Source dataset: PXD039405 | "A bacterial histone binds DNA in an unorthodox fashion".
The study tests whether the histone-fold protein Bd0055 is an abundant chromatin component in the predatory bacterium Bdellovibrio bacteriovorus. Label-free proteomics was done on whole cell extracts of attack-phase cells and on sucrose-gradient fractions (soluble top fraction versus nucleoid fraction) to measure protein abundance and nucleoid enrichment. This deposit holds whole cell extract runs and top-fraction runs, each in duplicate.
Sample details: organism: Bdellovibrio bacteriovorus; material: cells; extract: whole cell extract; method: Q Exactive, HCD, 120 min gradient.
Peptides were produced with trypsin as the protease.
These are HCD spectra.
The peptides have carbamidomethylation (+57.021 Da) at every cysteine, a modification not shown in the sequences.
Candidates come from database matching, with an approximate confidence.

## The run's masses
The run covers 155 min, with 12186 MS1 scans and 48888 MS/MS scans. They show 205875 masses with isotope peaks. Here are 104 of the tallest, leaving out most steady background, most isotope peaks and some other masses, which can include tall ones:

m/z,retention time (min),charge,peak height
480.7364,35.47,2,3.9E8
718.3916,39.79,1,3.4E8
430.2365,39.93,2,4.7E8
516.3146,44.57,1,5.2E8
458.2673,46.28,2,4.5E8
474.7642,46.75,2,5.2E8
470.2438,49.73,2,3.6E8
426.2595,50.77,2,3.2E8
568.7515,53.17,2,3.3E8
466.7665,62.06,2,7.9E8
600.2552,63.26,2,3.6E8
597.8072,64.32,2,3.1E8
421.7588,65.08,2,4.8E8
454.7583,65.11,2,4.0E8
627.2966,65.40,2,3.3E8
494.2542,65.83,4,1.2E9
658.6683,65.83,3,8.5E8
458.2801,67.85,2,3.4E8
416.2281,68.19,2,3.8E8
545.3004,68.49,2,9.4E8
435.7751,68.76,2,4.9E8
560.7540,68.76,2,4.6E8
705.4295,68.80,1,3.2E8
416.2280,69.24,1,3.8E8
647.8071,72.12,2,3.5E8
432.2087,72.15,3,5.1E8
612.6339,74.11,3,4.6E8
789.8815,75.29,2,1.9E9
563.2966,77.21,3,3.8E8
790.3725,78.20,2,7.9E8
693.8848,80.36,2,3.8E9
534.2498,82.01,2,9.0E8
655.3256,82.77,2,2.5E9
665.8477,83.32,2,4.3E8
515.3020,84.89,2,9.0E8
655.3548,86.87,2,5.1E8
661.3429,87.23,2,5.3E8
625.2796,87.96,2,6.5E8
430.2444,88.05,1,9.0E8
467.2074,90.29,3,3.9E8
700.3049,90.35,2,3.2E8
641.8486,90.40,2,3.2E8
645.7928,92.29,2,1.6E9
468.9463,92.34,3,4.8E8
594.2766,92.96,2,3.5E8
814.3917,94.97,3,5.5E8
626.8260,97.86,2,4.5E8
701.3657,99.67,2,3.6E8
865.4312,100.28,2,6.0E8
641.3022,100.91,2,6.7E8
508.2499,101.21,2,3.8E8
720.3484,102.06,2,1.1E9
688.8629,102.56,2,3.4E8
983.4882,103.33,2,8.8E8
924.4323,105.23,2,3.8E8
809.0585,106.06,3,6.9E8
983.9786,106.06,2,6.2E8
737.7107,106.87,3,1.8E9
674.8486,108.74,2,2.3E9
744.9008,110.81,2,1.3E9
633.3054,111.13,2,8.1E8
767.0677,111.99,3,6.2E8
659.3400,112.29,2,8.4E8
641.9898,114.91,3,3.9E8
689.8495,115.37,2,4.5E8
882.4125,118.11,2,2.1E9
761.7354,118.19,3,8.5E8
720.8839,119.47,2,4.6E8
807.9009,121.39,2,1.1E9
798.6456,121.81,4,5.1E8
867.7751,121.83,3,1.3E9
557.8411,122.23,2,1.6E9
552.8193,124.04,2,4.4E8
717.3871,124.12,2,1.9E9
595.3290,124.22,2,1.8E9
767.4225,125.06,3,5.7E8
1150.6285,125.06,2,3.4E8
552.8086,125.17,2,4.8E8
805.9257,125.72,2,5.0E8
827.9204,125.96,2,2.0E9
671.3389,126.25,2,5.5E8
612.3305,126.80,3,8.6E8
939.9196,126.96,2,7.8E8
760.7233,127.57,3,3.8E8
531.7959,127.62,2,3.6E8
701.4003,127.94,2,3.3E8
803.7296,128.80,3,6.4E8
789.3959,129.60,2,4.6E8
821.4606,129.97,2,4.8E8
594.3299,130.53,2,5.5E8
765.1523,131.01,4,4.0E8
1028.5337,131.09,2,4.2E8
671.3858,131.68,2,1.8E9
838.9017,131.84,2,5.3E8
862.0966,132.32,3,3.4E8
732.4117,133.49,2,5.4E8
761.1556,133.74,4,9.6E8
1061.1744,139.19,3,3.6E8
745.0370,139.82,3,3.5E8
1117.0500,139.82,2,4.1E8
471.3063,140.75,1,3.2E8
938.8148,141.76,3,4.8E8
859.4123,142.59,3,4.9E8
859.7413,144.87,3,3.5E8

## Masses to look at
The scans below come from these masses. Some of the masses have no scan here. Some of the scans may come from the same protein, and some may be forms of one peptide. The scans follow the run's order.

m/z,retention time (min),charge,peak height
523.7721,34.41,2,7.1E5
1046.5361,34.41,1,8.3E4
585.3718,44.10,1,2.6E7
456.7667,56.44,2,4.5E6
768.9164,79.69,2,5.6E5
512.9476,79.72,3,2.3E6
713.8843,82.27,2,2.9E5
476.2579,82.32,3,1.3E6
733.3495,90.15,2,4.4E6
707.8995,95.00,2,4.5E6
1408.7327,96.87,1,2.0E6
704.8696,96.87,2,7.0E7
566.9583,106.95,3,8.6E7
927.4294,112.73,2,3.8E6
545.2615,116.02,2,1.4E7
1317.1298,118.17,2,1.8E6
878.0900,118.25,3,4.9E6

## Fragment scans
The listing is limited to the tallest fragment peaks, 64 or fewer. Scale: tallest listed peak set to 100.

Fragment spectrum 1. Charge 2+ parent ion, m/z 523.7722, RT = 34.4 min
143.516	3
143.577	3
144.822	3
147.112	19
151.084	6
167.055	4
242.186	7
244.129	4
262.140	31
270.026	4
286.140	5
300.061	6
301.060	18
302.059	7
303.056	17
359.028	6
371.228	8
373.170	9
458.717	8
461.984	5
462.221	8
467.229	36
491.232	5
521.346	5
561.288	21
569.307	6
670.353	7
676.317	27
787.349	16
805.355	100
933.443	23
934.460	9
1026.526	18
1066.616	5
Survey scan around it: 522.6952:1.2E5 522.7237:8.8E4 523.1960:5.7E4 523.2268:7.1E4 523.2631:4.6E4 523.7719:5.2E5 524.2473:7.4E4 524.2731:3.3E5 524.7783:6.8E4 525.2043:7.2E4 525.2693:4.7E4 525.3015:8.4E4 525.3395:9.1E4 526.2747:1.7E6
Peak identities: 147.112 is y1, 262.140 is y2, 462.221 is y4, 561.288 is y5, 676.317 is y6, 805.355 is y7, 933.443 is y8, 467.229 is y8++, 242.186 is b2, 371.228 is b3, 244.129 is y2-H2O, 373.170 is y3-H2O, 787.349 is y7-H2O, 458.717 is y8-NH3++, 286.140 is int(DVA)
First choice: IKEDVAEDK
Estimated probability: 99%
From: TonB-like protein (Bd0180, Q6MRB1)

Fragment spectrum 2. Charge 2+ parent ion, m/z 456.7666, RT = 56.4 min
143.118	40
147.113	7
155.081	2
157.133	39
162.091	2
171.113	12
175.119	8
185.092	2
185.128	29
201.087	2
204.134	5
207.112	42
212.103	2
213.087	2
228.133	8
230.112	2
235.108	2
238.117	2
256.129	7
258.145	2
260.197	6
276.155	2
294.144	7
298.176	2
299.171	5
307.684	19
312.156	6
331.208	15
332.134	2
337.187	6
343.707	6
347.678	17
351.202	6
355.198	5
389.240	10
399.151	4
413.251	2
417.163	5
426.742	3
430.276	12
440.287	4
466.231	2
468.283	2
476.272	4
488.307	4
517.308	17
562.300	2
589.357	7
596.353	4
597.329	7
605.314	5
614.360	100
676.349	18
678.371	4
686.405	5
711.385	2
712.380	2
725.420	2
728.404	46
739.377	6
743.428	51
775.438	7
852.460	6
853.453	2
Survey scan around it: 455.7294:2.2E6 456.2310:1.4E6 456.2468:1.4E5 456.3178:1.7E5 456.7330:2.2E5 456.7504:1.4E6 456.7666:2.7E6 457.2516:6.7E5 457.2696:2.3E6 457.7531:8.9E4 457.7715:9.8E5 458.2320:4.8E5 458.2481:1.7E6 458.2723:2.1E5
Peak identities: 175.119 is y1, 331.208 is y3, 430.276 is y4, 517.308 is y5, 614.360 is y6, 307.684 is y6++, 728.404 is y7, 185.128 is b2, 299.171 is b3, 413.251 is y4-NH3, 596.353 is y6-H2O, 597.329 is y6-NH3, 466.231 is b5-NH3, 157.133 is a2, 185.092 is int(PS), 212.103 is int(NP), 228.133 is int(LN)
First choice: ALNPSVGVR
Estimated probability: 99%
From: Molybdopterin oxidoreductase, iron-sulfur binding subunit (hmoA, Q6MML9)

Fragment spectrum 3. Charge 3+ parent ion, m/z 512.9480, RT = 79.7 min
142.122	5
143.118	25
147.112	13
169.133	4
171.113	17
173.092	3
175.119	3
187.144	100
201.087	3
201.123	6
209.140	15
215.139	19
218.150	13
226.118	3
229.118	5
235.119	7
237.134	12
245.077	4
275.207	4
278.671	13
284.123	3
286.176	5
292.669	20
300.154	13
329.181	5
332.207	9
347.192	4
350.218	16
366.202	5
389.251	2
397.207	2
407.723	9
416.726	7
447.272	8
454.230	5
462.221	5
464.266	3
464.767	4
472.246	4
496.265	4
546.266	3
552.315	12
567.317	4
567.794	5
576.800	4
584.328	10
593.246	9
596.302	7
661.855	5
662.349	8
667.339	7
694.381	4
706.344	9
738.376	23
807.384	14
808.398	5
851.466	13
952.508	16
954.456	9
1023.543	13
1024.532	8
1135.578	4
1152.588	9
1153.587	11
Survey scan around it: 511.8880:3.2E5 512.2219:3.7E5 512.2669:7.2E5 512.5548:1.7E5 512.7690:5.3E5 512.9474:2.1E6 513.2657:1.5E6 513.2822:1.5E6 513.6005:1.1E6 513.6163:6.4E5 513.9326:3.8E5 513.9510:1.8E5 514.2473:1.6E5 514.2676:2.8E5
Peak identities: 147.112 is y1, 275.207 is y2, 389.251 is y3, 552.315 is y4, 667.339 is y5, 738.376 is y6, 851.466 is y7, 952.508 is y8, 1023.543 is y9, 1152.588 is y10, 576.800 is y10++, 661.855 is y12++, 215.139 is b2, 286.176 is b3, 567.794 is y10-H2O++, 567.317 is b6-H2O, 187.144 is a2, 143.118 is int(AV-CO), 171.113 is int(AV), 173.092 is int(AT), 201.087 is int(EA), 201.123 is int(VE-CO), 229.118 is int(VE), 300.154 is int(AVE), 1153.587 is y10 isotope
First choice: TIAVEATLADYNKK
Estimated probability: 99%
From: Molybdopterin oxidoreductase, iron-sulfur binding subunit (hmoA, Q6MML9)
Looks chimeric with: HVIPHFTIMDEAK, charge 3, m/z 513.27; its peaks: 218.150 is y2, 237.134 is b2, 347.192 is y3, 350.218 is b3, 447.272 is b4, 462.221 is y4, 584.328 is b5, 706.344 is y6, 954.456 is y8

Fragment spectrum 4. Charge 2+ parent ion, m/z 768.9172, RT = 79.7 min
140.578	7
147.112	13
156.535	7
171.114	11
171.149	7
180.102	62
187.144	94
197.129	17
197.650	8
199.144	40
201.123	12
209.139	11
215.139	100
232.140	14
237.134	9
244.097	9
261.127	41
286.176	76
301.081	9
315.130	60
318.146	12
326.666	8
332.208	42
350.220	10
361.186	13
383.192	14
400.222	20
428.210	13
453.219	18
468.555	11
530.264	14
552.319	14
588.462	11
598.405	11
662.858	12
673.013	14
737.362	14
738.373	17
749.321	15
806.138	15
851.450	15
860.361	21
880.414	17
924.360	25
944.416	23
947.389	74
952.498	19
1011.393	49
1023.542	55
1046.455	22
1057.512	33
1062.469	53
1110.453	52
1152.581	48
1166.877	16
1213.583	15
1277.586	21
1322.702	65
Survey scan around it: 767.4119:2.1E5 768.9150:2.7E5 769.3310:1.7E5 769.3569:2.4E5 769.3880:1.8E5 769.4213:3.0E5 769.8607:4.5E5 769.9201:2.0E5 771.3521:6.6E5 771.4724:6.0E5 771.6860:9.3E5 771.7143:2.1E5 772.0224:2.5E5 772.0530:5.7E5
The same neutral mass as scan 3, in a different charge state and at about the same time. Shared peaks include that scan's b3, y1, y4, y6, y7, y8, y9 and y10.
Peak identities: 147.112 is y1, 552.319 is y4, 738.373 is y6, 851.450 is y7, 952.498 is y8, 1023.542 is y9, 1152.581 is y10, 1322.702 is y12, 215.139 is b2, 286.176 is b3, 197.129 is b2-H2O, 187.144 is a2
First choice: TIAVEATLADYNKK
Estimated probability: 99%
From: Molybdopterin oxidoreductase, iron-sulfur binding subunit (hmoA, Q6MML9)

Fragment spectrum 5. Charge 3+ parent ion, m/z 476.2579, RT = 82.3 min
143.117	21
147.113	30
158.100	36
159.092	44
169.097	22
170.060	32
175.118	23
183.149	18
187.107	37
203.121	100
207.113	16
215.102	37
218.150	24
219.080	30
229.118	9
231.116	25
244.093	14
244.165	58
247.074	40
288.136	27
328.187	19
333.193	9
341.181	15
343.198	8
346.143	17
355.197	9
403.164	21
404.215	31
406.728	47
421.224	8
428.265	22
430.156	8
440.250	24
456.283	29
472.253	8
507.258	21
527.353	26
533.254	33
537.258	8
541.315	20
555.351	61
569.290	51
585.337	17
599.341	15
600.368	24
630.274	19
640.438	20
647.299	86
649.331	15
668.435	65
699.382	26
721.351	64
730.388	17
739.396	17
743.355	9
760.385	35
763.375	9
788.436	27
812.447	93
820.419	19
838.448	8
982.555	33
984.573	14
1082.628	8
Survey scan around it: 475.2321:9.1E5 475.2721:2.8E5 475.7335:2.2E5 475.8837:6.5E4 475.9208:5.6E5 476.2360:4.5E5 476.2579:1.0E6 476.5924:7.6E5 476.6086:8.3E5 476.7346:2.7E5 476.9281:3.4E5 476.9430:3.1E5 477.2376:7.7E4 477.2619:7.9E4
Peak identities: 147.113 is y1, 244.165 is y2, 187.107 is y3++, 600.368 is y5, 812.447 is y7, 406.728 is y7++, 982.555 is y9, 541.315 is y10++, 215.102 is b2, 346.143 is b3, 355.197 is y3-H2O, 288.136 is int(MVG), 341.181 is int(PDK), 343.198 is int(DKV), 403.164 is int(DMVG), 440.250 is int(PDKV), 569.290 is int(PDKVE)
First choice: VDMVGLPDKVEPK
Estimated probability: 99%
From: TonB-like protein (Bd0180, Q6MRB1)

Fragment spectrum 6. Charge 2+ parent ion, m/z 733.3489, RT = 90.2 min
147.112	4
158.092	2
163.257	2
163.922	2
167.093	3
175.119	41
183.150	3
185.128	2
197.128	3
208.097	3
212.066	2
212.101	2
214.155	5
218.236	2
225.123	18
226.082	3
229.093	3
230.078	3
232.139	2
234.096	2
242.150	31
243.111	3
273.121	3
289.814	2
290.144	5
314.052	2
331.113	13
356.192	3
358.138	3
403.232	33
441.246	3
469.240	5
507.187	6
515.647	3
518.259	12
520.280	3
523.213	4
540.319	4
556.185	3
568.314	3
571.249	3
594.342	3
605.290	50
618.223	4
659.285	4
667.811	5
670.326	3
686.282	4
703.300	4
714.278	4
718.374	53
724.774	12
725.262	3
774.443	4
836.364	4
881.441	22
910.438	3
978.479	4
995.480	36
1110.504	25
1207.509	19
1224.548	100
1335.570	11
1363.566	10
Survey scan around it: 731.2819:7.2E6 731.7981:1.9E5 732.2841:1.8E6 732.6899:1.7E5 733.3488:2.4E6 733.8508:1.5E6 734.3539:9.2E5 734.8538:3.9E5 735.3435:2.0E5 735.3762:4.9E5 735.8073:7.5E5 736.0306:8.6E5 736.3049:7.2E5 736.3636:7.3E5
Peak identities: 175.119 is y1, 290.144 is y2, 403.232 is y3, 518.259 is y4, 605.290 is y5, 718.374 is y6, 881.441 is y7, 995.480 is y8, 1110.504 is y9, 1224.548 is y10, 242.150 is b2, 356.192 is b3, 158.092 is y1-NH3, 273.121 is y2-NH3, 1207.509 is y10-NH3, 1335.570 is y11-NH3, 667.811 is y11-H2O++, 225.123 is b2-NH3, 214.155 is a2, 230.078 is int(ND), 243.111 is int(QN), 358.138 is int(QND), 507.187 is int(NDNY)
First choice: LQNDNYISDLDR
Estimated probability: 99%
From: TonB-like protein (Bd0180, Q6MRB1)

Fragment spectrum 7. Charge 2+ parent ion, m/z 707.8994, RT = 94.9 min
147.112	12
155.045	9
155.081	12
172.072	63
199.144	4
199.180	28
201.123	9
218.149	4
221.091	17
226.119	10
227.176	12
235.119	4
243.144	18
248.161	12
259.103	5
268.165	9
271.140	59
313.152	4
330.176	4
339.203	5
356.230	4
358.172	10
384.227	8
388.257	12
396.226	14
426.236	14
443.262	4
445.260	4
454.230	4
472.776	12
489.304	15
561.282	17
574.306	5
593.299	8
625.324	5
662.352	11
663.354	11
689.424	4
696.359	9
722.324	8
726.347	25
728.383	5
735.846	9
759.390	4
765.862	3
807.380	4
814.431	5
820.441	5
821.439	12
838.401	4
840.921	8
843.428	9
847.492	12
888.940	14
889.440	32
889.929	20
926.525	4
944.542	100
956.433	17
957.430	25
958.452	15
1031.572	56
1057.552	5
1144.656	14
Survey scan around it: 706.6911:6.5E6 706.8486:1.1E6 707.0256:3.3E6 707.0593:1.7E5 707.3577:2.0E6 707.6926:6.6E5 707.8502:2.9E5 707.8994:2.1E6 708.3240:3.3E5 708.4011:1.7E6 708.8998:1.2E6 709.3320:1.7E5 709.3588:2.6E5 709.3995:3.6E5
Peak identities: 147.112 is y1, 218.149 is y2, 388.257 is y4, 489.304 is y5, 689.424 is y7, 847.492 is y9, 944.542 is y10, 472.776 is y10++, 1031.572 is y11, 1144.656 is y12, 172.072 is b2, 271.140 is b3, 384.227 is b4, 625.324 is b7, 201.123 is y2-NH3, 926.525 is y10-H2O, 155.045 is b2-NH3, 454.230 is b5-NH3, 243.144 is a3, 356.230 is a4, 155.081 is int(PG)
First choice: GNVLSPGTSLTGIAK
Estimated probability: 99%
From: TonB-like protein (Bd0180, Q6MRB1)

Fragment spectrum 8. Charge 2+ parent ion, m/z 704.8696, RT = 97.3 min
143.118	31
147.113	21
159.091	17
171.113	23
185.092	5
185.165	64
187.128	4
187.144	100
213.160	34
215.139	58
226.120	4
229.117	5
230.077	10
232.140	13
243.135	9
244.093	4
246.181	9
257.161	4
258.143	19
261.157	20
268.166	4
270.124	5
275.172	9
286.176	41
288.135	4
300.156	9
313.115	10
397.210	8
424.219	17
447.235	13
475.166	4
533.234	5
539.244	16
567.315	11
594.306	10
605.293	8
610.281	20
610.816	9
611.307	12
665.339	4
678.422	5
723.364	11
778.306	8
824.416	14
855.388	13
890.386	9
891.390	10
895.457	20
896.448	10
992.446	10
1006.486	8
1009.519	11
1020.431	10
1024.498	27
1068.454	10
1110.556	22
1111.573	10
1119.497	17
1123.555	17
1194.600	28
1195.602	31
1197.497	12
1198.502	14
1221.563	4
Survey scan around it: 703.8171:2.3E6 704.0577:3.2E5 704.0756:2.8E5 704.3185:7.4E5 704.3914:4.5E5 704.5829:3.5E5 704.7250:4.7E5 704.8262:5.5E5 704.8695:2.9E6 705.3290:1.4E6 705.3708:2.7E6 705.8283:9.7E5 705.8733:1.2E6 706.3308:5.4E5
Relative to scan 4, this peptide measures about 128.10 Da lighter. The peaks in common include that scan's b2, b3 and y1. Moved by the same mass: scan 4's y4 to 424.219 (y3 here), y6 to 610.281 (y5 here), y7 to 723.364 (y6 here), y8 to 824.416 (y7 here), y9 to 895.457 (y8 here).
Peak identities: 147.113 is y1, 261.157 is y2, 424.219 is y3, 539.244 is y4, 610.281 is y5, 723.364 is y6, 824.416 is y7, 895.457 is y8, 1024.498 is y9, 1123.555 is y10, 1194.600 is y11, 215.139 is b2, 286.176 is b3, 1006.486 is y9-H2O, 268.166 is b3-H2O, 567.315 is b6-H2O, 187.144 is a2, 143.118 is int(AV-CO), 171.113 is int(AV), 229.117 is int(VE), 300.156 is int(AVE), 1195.602 is y11 isotope
First choice: TIAVEATLADYNK
Estimated probability: 99%
From: Molybdopterin oxidoreductase, iron-sulfur binding subunit (hmoA, Q6MML9)

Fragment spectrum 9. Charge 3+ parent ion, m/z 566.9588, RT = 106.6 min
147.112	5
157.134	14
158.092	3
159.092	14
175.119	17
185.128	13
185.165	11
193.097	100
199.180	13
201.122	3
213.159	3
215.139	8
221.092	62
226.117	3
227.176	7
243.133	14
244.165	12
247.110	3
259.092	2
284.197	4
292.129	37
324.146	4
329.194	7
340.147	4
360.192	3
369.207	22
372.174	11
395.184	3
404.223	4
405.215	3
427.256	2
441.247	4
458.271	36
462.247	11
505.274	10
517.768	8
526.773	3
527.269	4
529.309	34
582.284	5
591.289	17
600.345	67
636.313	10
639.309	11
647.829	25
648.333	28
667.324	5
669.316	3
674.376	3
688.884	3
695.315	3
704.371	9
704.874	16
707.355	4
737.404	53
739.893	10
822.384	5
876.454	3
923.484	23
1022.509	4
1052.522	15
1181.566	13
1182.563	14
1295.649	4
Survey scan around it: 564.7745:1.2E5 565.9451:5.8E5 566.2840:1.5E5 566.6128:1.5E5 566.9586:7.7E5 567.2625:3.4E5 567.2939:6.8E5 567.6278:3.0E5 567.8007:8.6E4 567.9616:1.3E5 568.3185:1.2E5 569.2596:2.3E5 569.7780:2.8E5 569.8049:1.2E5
Peak identities: 175.119 is y1, 458.271 is y4, 529.309 is y5, 600.345 is y6, 737.404 is y7, 369.207 is y7++, 923.484 is y8, 462.247 is y8++, 1052.522 is y9, 526.773 is y9++, 1181.566 is y10, 591.289 is y10++, 647.829 is y11++, 704.371 is y12++, 739.893 is y13++, 221.092 is b2, 292.129 is b3, 405.215 is b4, 158.092 is y1-NH3, 441.247 is y4-NH3, 517.768 is y9-H2O++, 582.284 is y10-H2O++, 639.309 is y11-NH3++, 193.097 is a2, 157.134 is int(AL-CO), 185.128 is int(AL), 199.180 is int(LL-CO), 215.139 is int(LE-CO), 227.176 is int(LL), 243.133 is int(LE), 259.092 is int(EE), 324.146 is int(WH), 372.174 is int(LEE), 395.184 is int(WHA), 427.256 is int(ALLE), 159.092 is Imm-W, 648.333 is y11++ isotope, 1182.563 is y10 isotope
First choice: GYALLEEWHAAPSVR
Estimated probability: 99%
From: Molybdopterin oxidoreductase, iron-sulfur binding subunit (hmoA, Q6MML9)

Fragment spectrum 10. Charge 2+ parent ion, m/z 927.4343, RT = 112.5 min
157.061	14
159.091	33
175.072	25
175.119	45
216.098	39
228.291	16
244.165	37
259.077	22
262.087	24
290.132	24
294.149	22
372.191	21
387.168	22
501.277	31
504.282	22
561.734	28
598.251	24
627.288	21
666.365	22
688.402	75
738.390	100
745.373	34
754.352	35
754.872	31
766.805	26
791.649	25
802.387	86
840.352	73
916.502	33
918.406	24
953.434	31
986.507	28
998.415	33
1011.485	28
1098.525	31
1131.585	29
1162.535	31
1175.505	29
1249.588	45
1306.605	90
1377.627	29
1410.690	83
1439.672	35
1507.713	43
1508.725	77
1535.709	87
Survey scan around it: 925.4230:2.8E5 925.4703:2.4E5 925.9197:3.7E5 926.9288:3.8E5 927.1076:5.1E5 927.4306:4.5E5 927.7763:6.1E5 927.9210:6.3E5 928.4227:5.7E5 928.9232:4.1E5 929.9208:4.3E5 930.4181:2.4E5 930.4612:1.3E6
Peak identities: 175.119 is y1, 504.282 is y4, 688.402 is y6, 916.502 is y8, 1410.690 is y12, 1507.713 is y13, 175.072 is b2, 1306.605 is y11-NH3, 745.373 is y13-H2O++, 802.387 is y14-H2O++, 157.061 is b2-H2O, 918.406 is precursor-NH3++, 1508.725 is y13 isotope
First choice: SSGNPSYDEEVLATIDR picked at isotope +1
Estimated probability: 85%
Other candidates: something else, 15%
From: TonB-like protein (Bd0180, Q6MRB1)

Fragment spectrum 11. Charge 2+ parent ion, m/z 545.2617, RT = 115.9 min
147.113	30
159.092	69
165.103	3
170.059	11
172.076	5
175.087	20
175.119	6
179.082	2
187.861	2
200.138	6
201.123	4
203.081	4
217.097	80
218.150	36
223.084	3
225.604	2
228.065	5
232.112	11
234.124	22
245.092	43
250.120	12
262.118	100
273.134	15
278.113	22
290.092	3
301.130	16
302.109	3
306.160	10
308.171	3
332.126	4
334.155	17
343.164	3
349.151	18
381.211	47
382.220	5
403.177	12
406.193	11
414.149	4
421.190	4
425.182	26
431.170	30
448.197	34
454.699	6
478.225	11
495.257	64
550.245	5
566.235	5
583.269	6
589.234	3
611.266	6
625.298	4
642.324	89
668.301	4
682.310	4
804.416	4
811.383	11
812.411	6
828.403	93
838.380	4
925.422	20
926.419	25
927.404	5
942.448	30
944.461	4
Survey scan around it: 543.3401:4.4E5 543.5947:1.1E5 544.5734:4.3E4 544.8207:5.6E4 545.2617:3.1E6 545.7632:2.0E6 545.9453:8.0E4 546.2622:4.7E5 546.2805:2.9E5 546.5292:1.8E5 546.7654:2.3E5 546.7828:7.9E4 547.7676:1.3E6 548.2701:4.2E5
Peak identities: 147.113 is y1, 218.150 is y2, 381.211 is y3, 495.257 is y4, 642.324 is y5, 828.403 is y6, 942.448 is y7, 262.118 is b2, 448.197 is b3, 200.138 is y2-H2O, 201.123 is y2-NH3, 478.225 is y4-NH3, 625.298 is y5-NH3, 811.383 is y6-NH3, 406.193 is y6-NH3++, 925.422 is y7-NH3, 245.092 is b2-NH3, 431.170 is b3-NH3, 234.124 is a2, 250.120 is int(NY-CO), 273.134 is int(NW-CO), 278.113 is int(NY), 301.130 is int(NW), 306.160 is int(WF-CO), 334.155 is int(WF), 349.151 is int(NYA), 425.182 is int(FNY), 159.092 is Imm-W
First choice: FNWFNYAK
Estimated probability: 99%
From: Molybdopterin oxidoreductase, iron-sulfur binding subunit (hmoA, Q6MML9)

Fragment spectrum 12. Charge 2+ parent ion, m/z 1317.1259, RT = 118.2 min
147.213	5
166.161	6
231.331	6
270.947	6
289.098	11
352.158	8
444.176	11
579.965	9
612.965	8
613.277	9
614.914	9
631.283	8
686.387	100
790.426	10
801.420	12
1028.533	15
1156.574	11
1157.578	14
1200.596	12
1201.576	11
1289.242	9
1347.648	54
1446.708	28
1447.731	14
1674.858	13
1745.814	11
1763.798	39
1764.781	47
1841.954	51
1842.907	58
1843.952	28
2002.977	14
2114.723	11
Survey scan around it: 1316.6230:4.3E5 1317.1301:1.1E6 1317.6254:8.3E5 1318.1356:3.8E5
Peak identities: 686.387 is y7, 801.420 is y8, 1028.533 is y10, 1200.596 is y12, 1347.648 is y13, 1446.708 is y14, 1841.954 is y19, 631.283 is b6, 613.277 is b6-H2O, 289.098 is int(CQ)
First choice: VACQTACPAGGIVFGDLNDPNSAVAK picked at isotope +1
Estimated probability: 90%
From: Molybdopterin oxidoreductase, iron-sulfur binding subunit (hmoA, Q6MML9)

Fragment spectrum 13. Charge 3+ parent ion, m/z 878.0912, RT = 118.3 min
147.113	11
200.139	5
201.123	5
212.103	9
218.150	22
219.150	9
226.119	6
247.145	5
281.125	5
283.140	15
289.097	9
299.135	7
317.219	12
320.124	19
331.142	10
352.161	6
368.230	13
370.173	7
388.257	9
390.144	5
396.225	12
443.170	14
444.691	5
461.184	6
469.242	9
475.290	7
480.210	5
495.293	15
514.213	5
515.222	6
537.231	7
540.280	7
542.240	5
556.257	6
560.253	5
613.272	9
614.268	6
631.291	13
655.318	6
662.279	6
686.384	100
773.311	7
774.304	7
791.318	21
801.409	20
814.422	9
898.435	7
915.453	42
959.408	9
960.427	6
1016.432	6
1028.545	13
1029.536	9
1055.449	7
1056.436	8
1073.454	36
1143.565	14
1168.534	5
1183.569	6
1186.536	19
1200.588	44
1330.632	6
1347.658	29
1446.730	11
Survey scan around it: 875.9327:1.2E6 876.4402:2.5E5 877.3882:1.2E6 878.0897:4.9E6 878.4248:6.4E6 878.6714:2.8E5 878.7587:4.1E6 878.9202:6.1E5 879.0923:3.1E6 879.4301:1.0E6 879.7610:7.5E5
Peak identities: 147.113 is y1, 218.150 is y2, 317.219 is y3, 388.257 is y4, 475.290 is y5, 686.384 is y7, 801.409 is y8, 915.453 is y9, 1028.545 is y10, 1143.565 is y11, 1200.588 is y12, 1347.658 is y13, 1446.730 is y14, 331.142 is b3, 560.253 is b5, 631.291 is b6, 791.318 is b7, 959.408 is b9, 1016.432 is b10, 1073.454 is b11, 1186.536 is b12, 200.139 is y2-H2O, 201.123 is y2-NH3, 898.435 is y9-NH3, 1183.569 is y12-NH3, 1330.632 is y13-NH3, 542.240 is b5-H2O, 613.272 is b6-H2O, 614.268 is b6-NH3, 773.311 is b7-H2O, 1055.449 is b11-H2O, 1056.436 is b11-NH3, 1168.534 is b12-H2O, 212.103 is int(PN), 219.150 is int(VF-CO), 226.119 is int(PAG), 247.145 is int(VF), 281.125 is int(PNS-H2O), 283.140 is int(PAGG), 289.097 is int(CQ), 299.135 is int(PNS), 320.124 is int(FGD), 370.173 is int(PNSA), 390.144 is int(CQT), 396.225 is int(PAGGI), 461.184 is int(ACQT), 469.242 is int(PNSAV), 495.293 is int(PAGGIV), 540.280 is int(PNSAVA)
First choice: VACQTACPAGGIVFGDLNDPNSAVAK
Estimated probability: 99%
From: Molybdopterin oxidoreductase, iron-sulfur binding subunit (hmoA, Q6MML9)

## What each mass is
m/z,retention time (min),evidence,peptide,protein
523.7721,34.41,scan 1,IKEDVAEDK,TonB-like protein (Q6MRB1)
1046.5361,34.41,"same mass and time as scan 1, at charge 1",IKEDVAEDK,TonB-like protein (Q6MRB1)
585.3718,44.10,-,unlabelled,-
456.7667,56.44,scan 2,ALNPSVGVR,hmoA
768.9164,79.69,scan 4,TIAVEATLADYNKK,hmoA
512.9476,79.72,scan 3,TIAVEATLADYNKK,hmoA
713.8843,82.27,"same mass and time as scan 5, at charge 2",VDMVGLPDKVEPK,TonB-like protein (Q6MRB1)
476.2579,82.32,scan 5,VDMVGLPDKVEPK,TonB-like protein (Q6MRB1)
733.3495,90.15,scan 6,LQNDNYISDLDR,TonB-like protein (Q6MRB1)
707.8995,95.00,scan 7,GNVLSPGTSLTGIAK,TonB-like protein (Q6MRB1)
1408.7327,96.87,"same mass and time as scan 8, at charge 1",TIAVEATLADYNK,hmoA
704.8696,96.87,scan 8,TIAVEATLADYNK,hmoA
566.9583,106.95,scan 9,GYALLEEWHAAPSVR,hmoA
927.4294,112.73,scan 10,SSGNPSYDEEVLATIDR picked at isotope +1,TonB-like protein (Q6MRB1)
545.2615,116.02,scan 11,FNWFNYAK,hmoA
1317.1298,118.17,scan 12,VACQTACPAGGIVFGDLNDPNSAVAK picked at isotope +1,hmoA
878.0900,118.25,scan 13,VACQTACPAGGIVFGDLNDPNSAVAK,hmoA

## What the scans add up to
- Scans 1, 5, 6, 7 and 10: 5 peptides of TonB-like protein (Bd0180, Q6MRB1). These scans cover residues 53-65, 150-158, 179-205 and 244-260 of its 286 residues.
- Scans 2, 3, 4, 8, 9, 11, 12 and 13: 6 peptides of Molybdopterin oxidoreductase, iron-sulfur binding subunit (hmoA, Q6MML9). These scans cover residues 748-761, 898-905, 914-922, 958-983 and 991-1005 of its 1033 residues.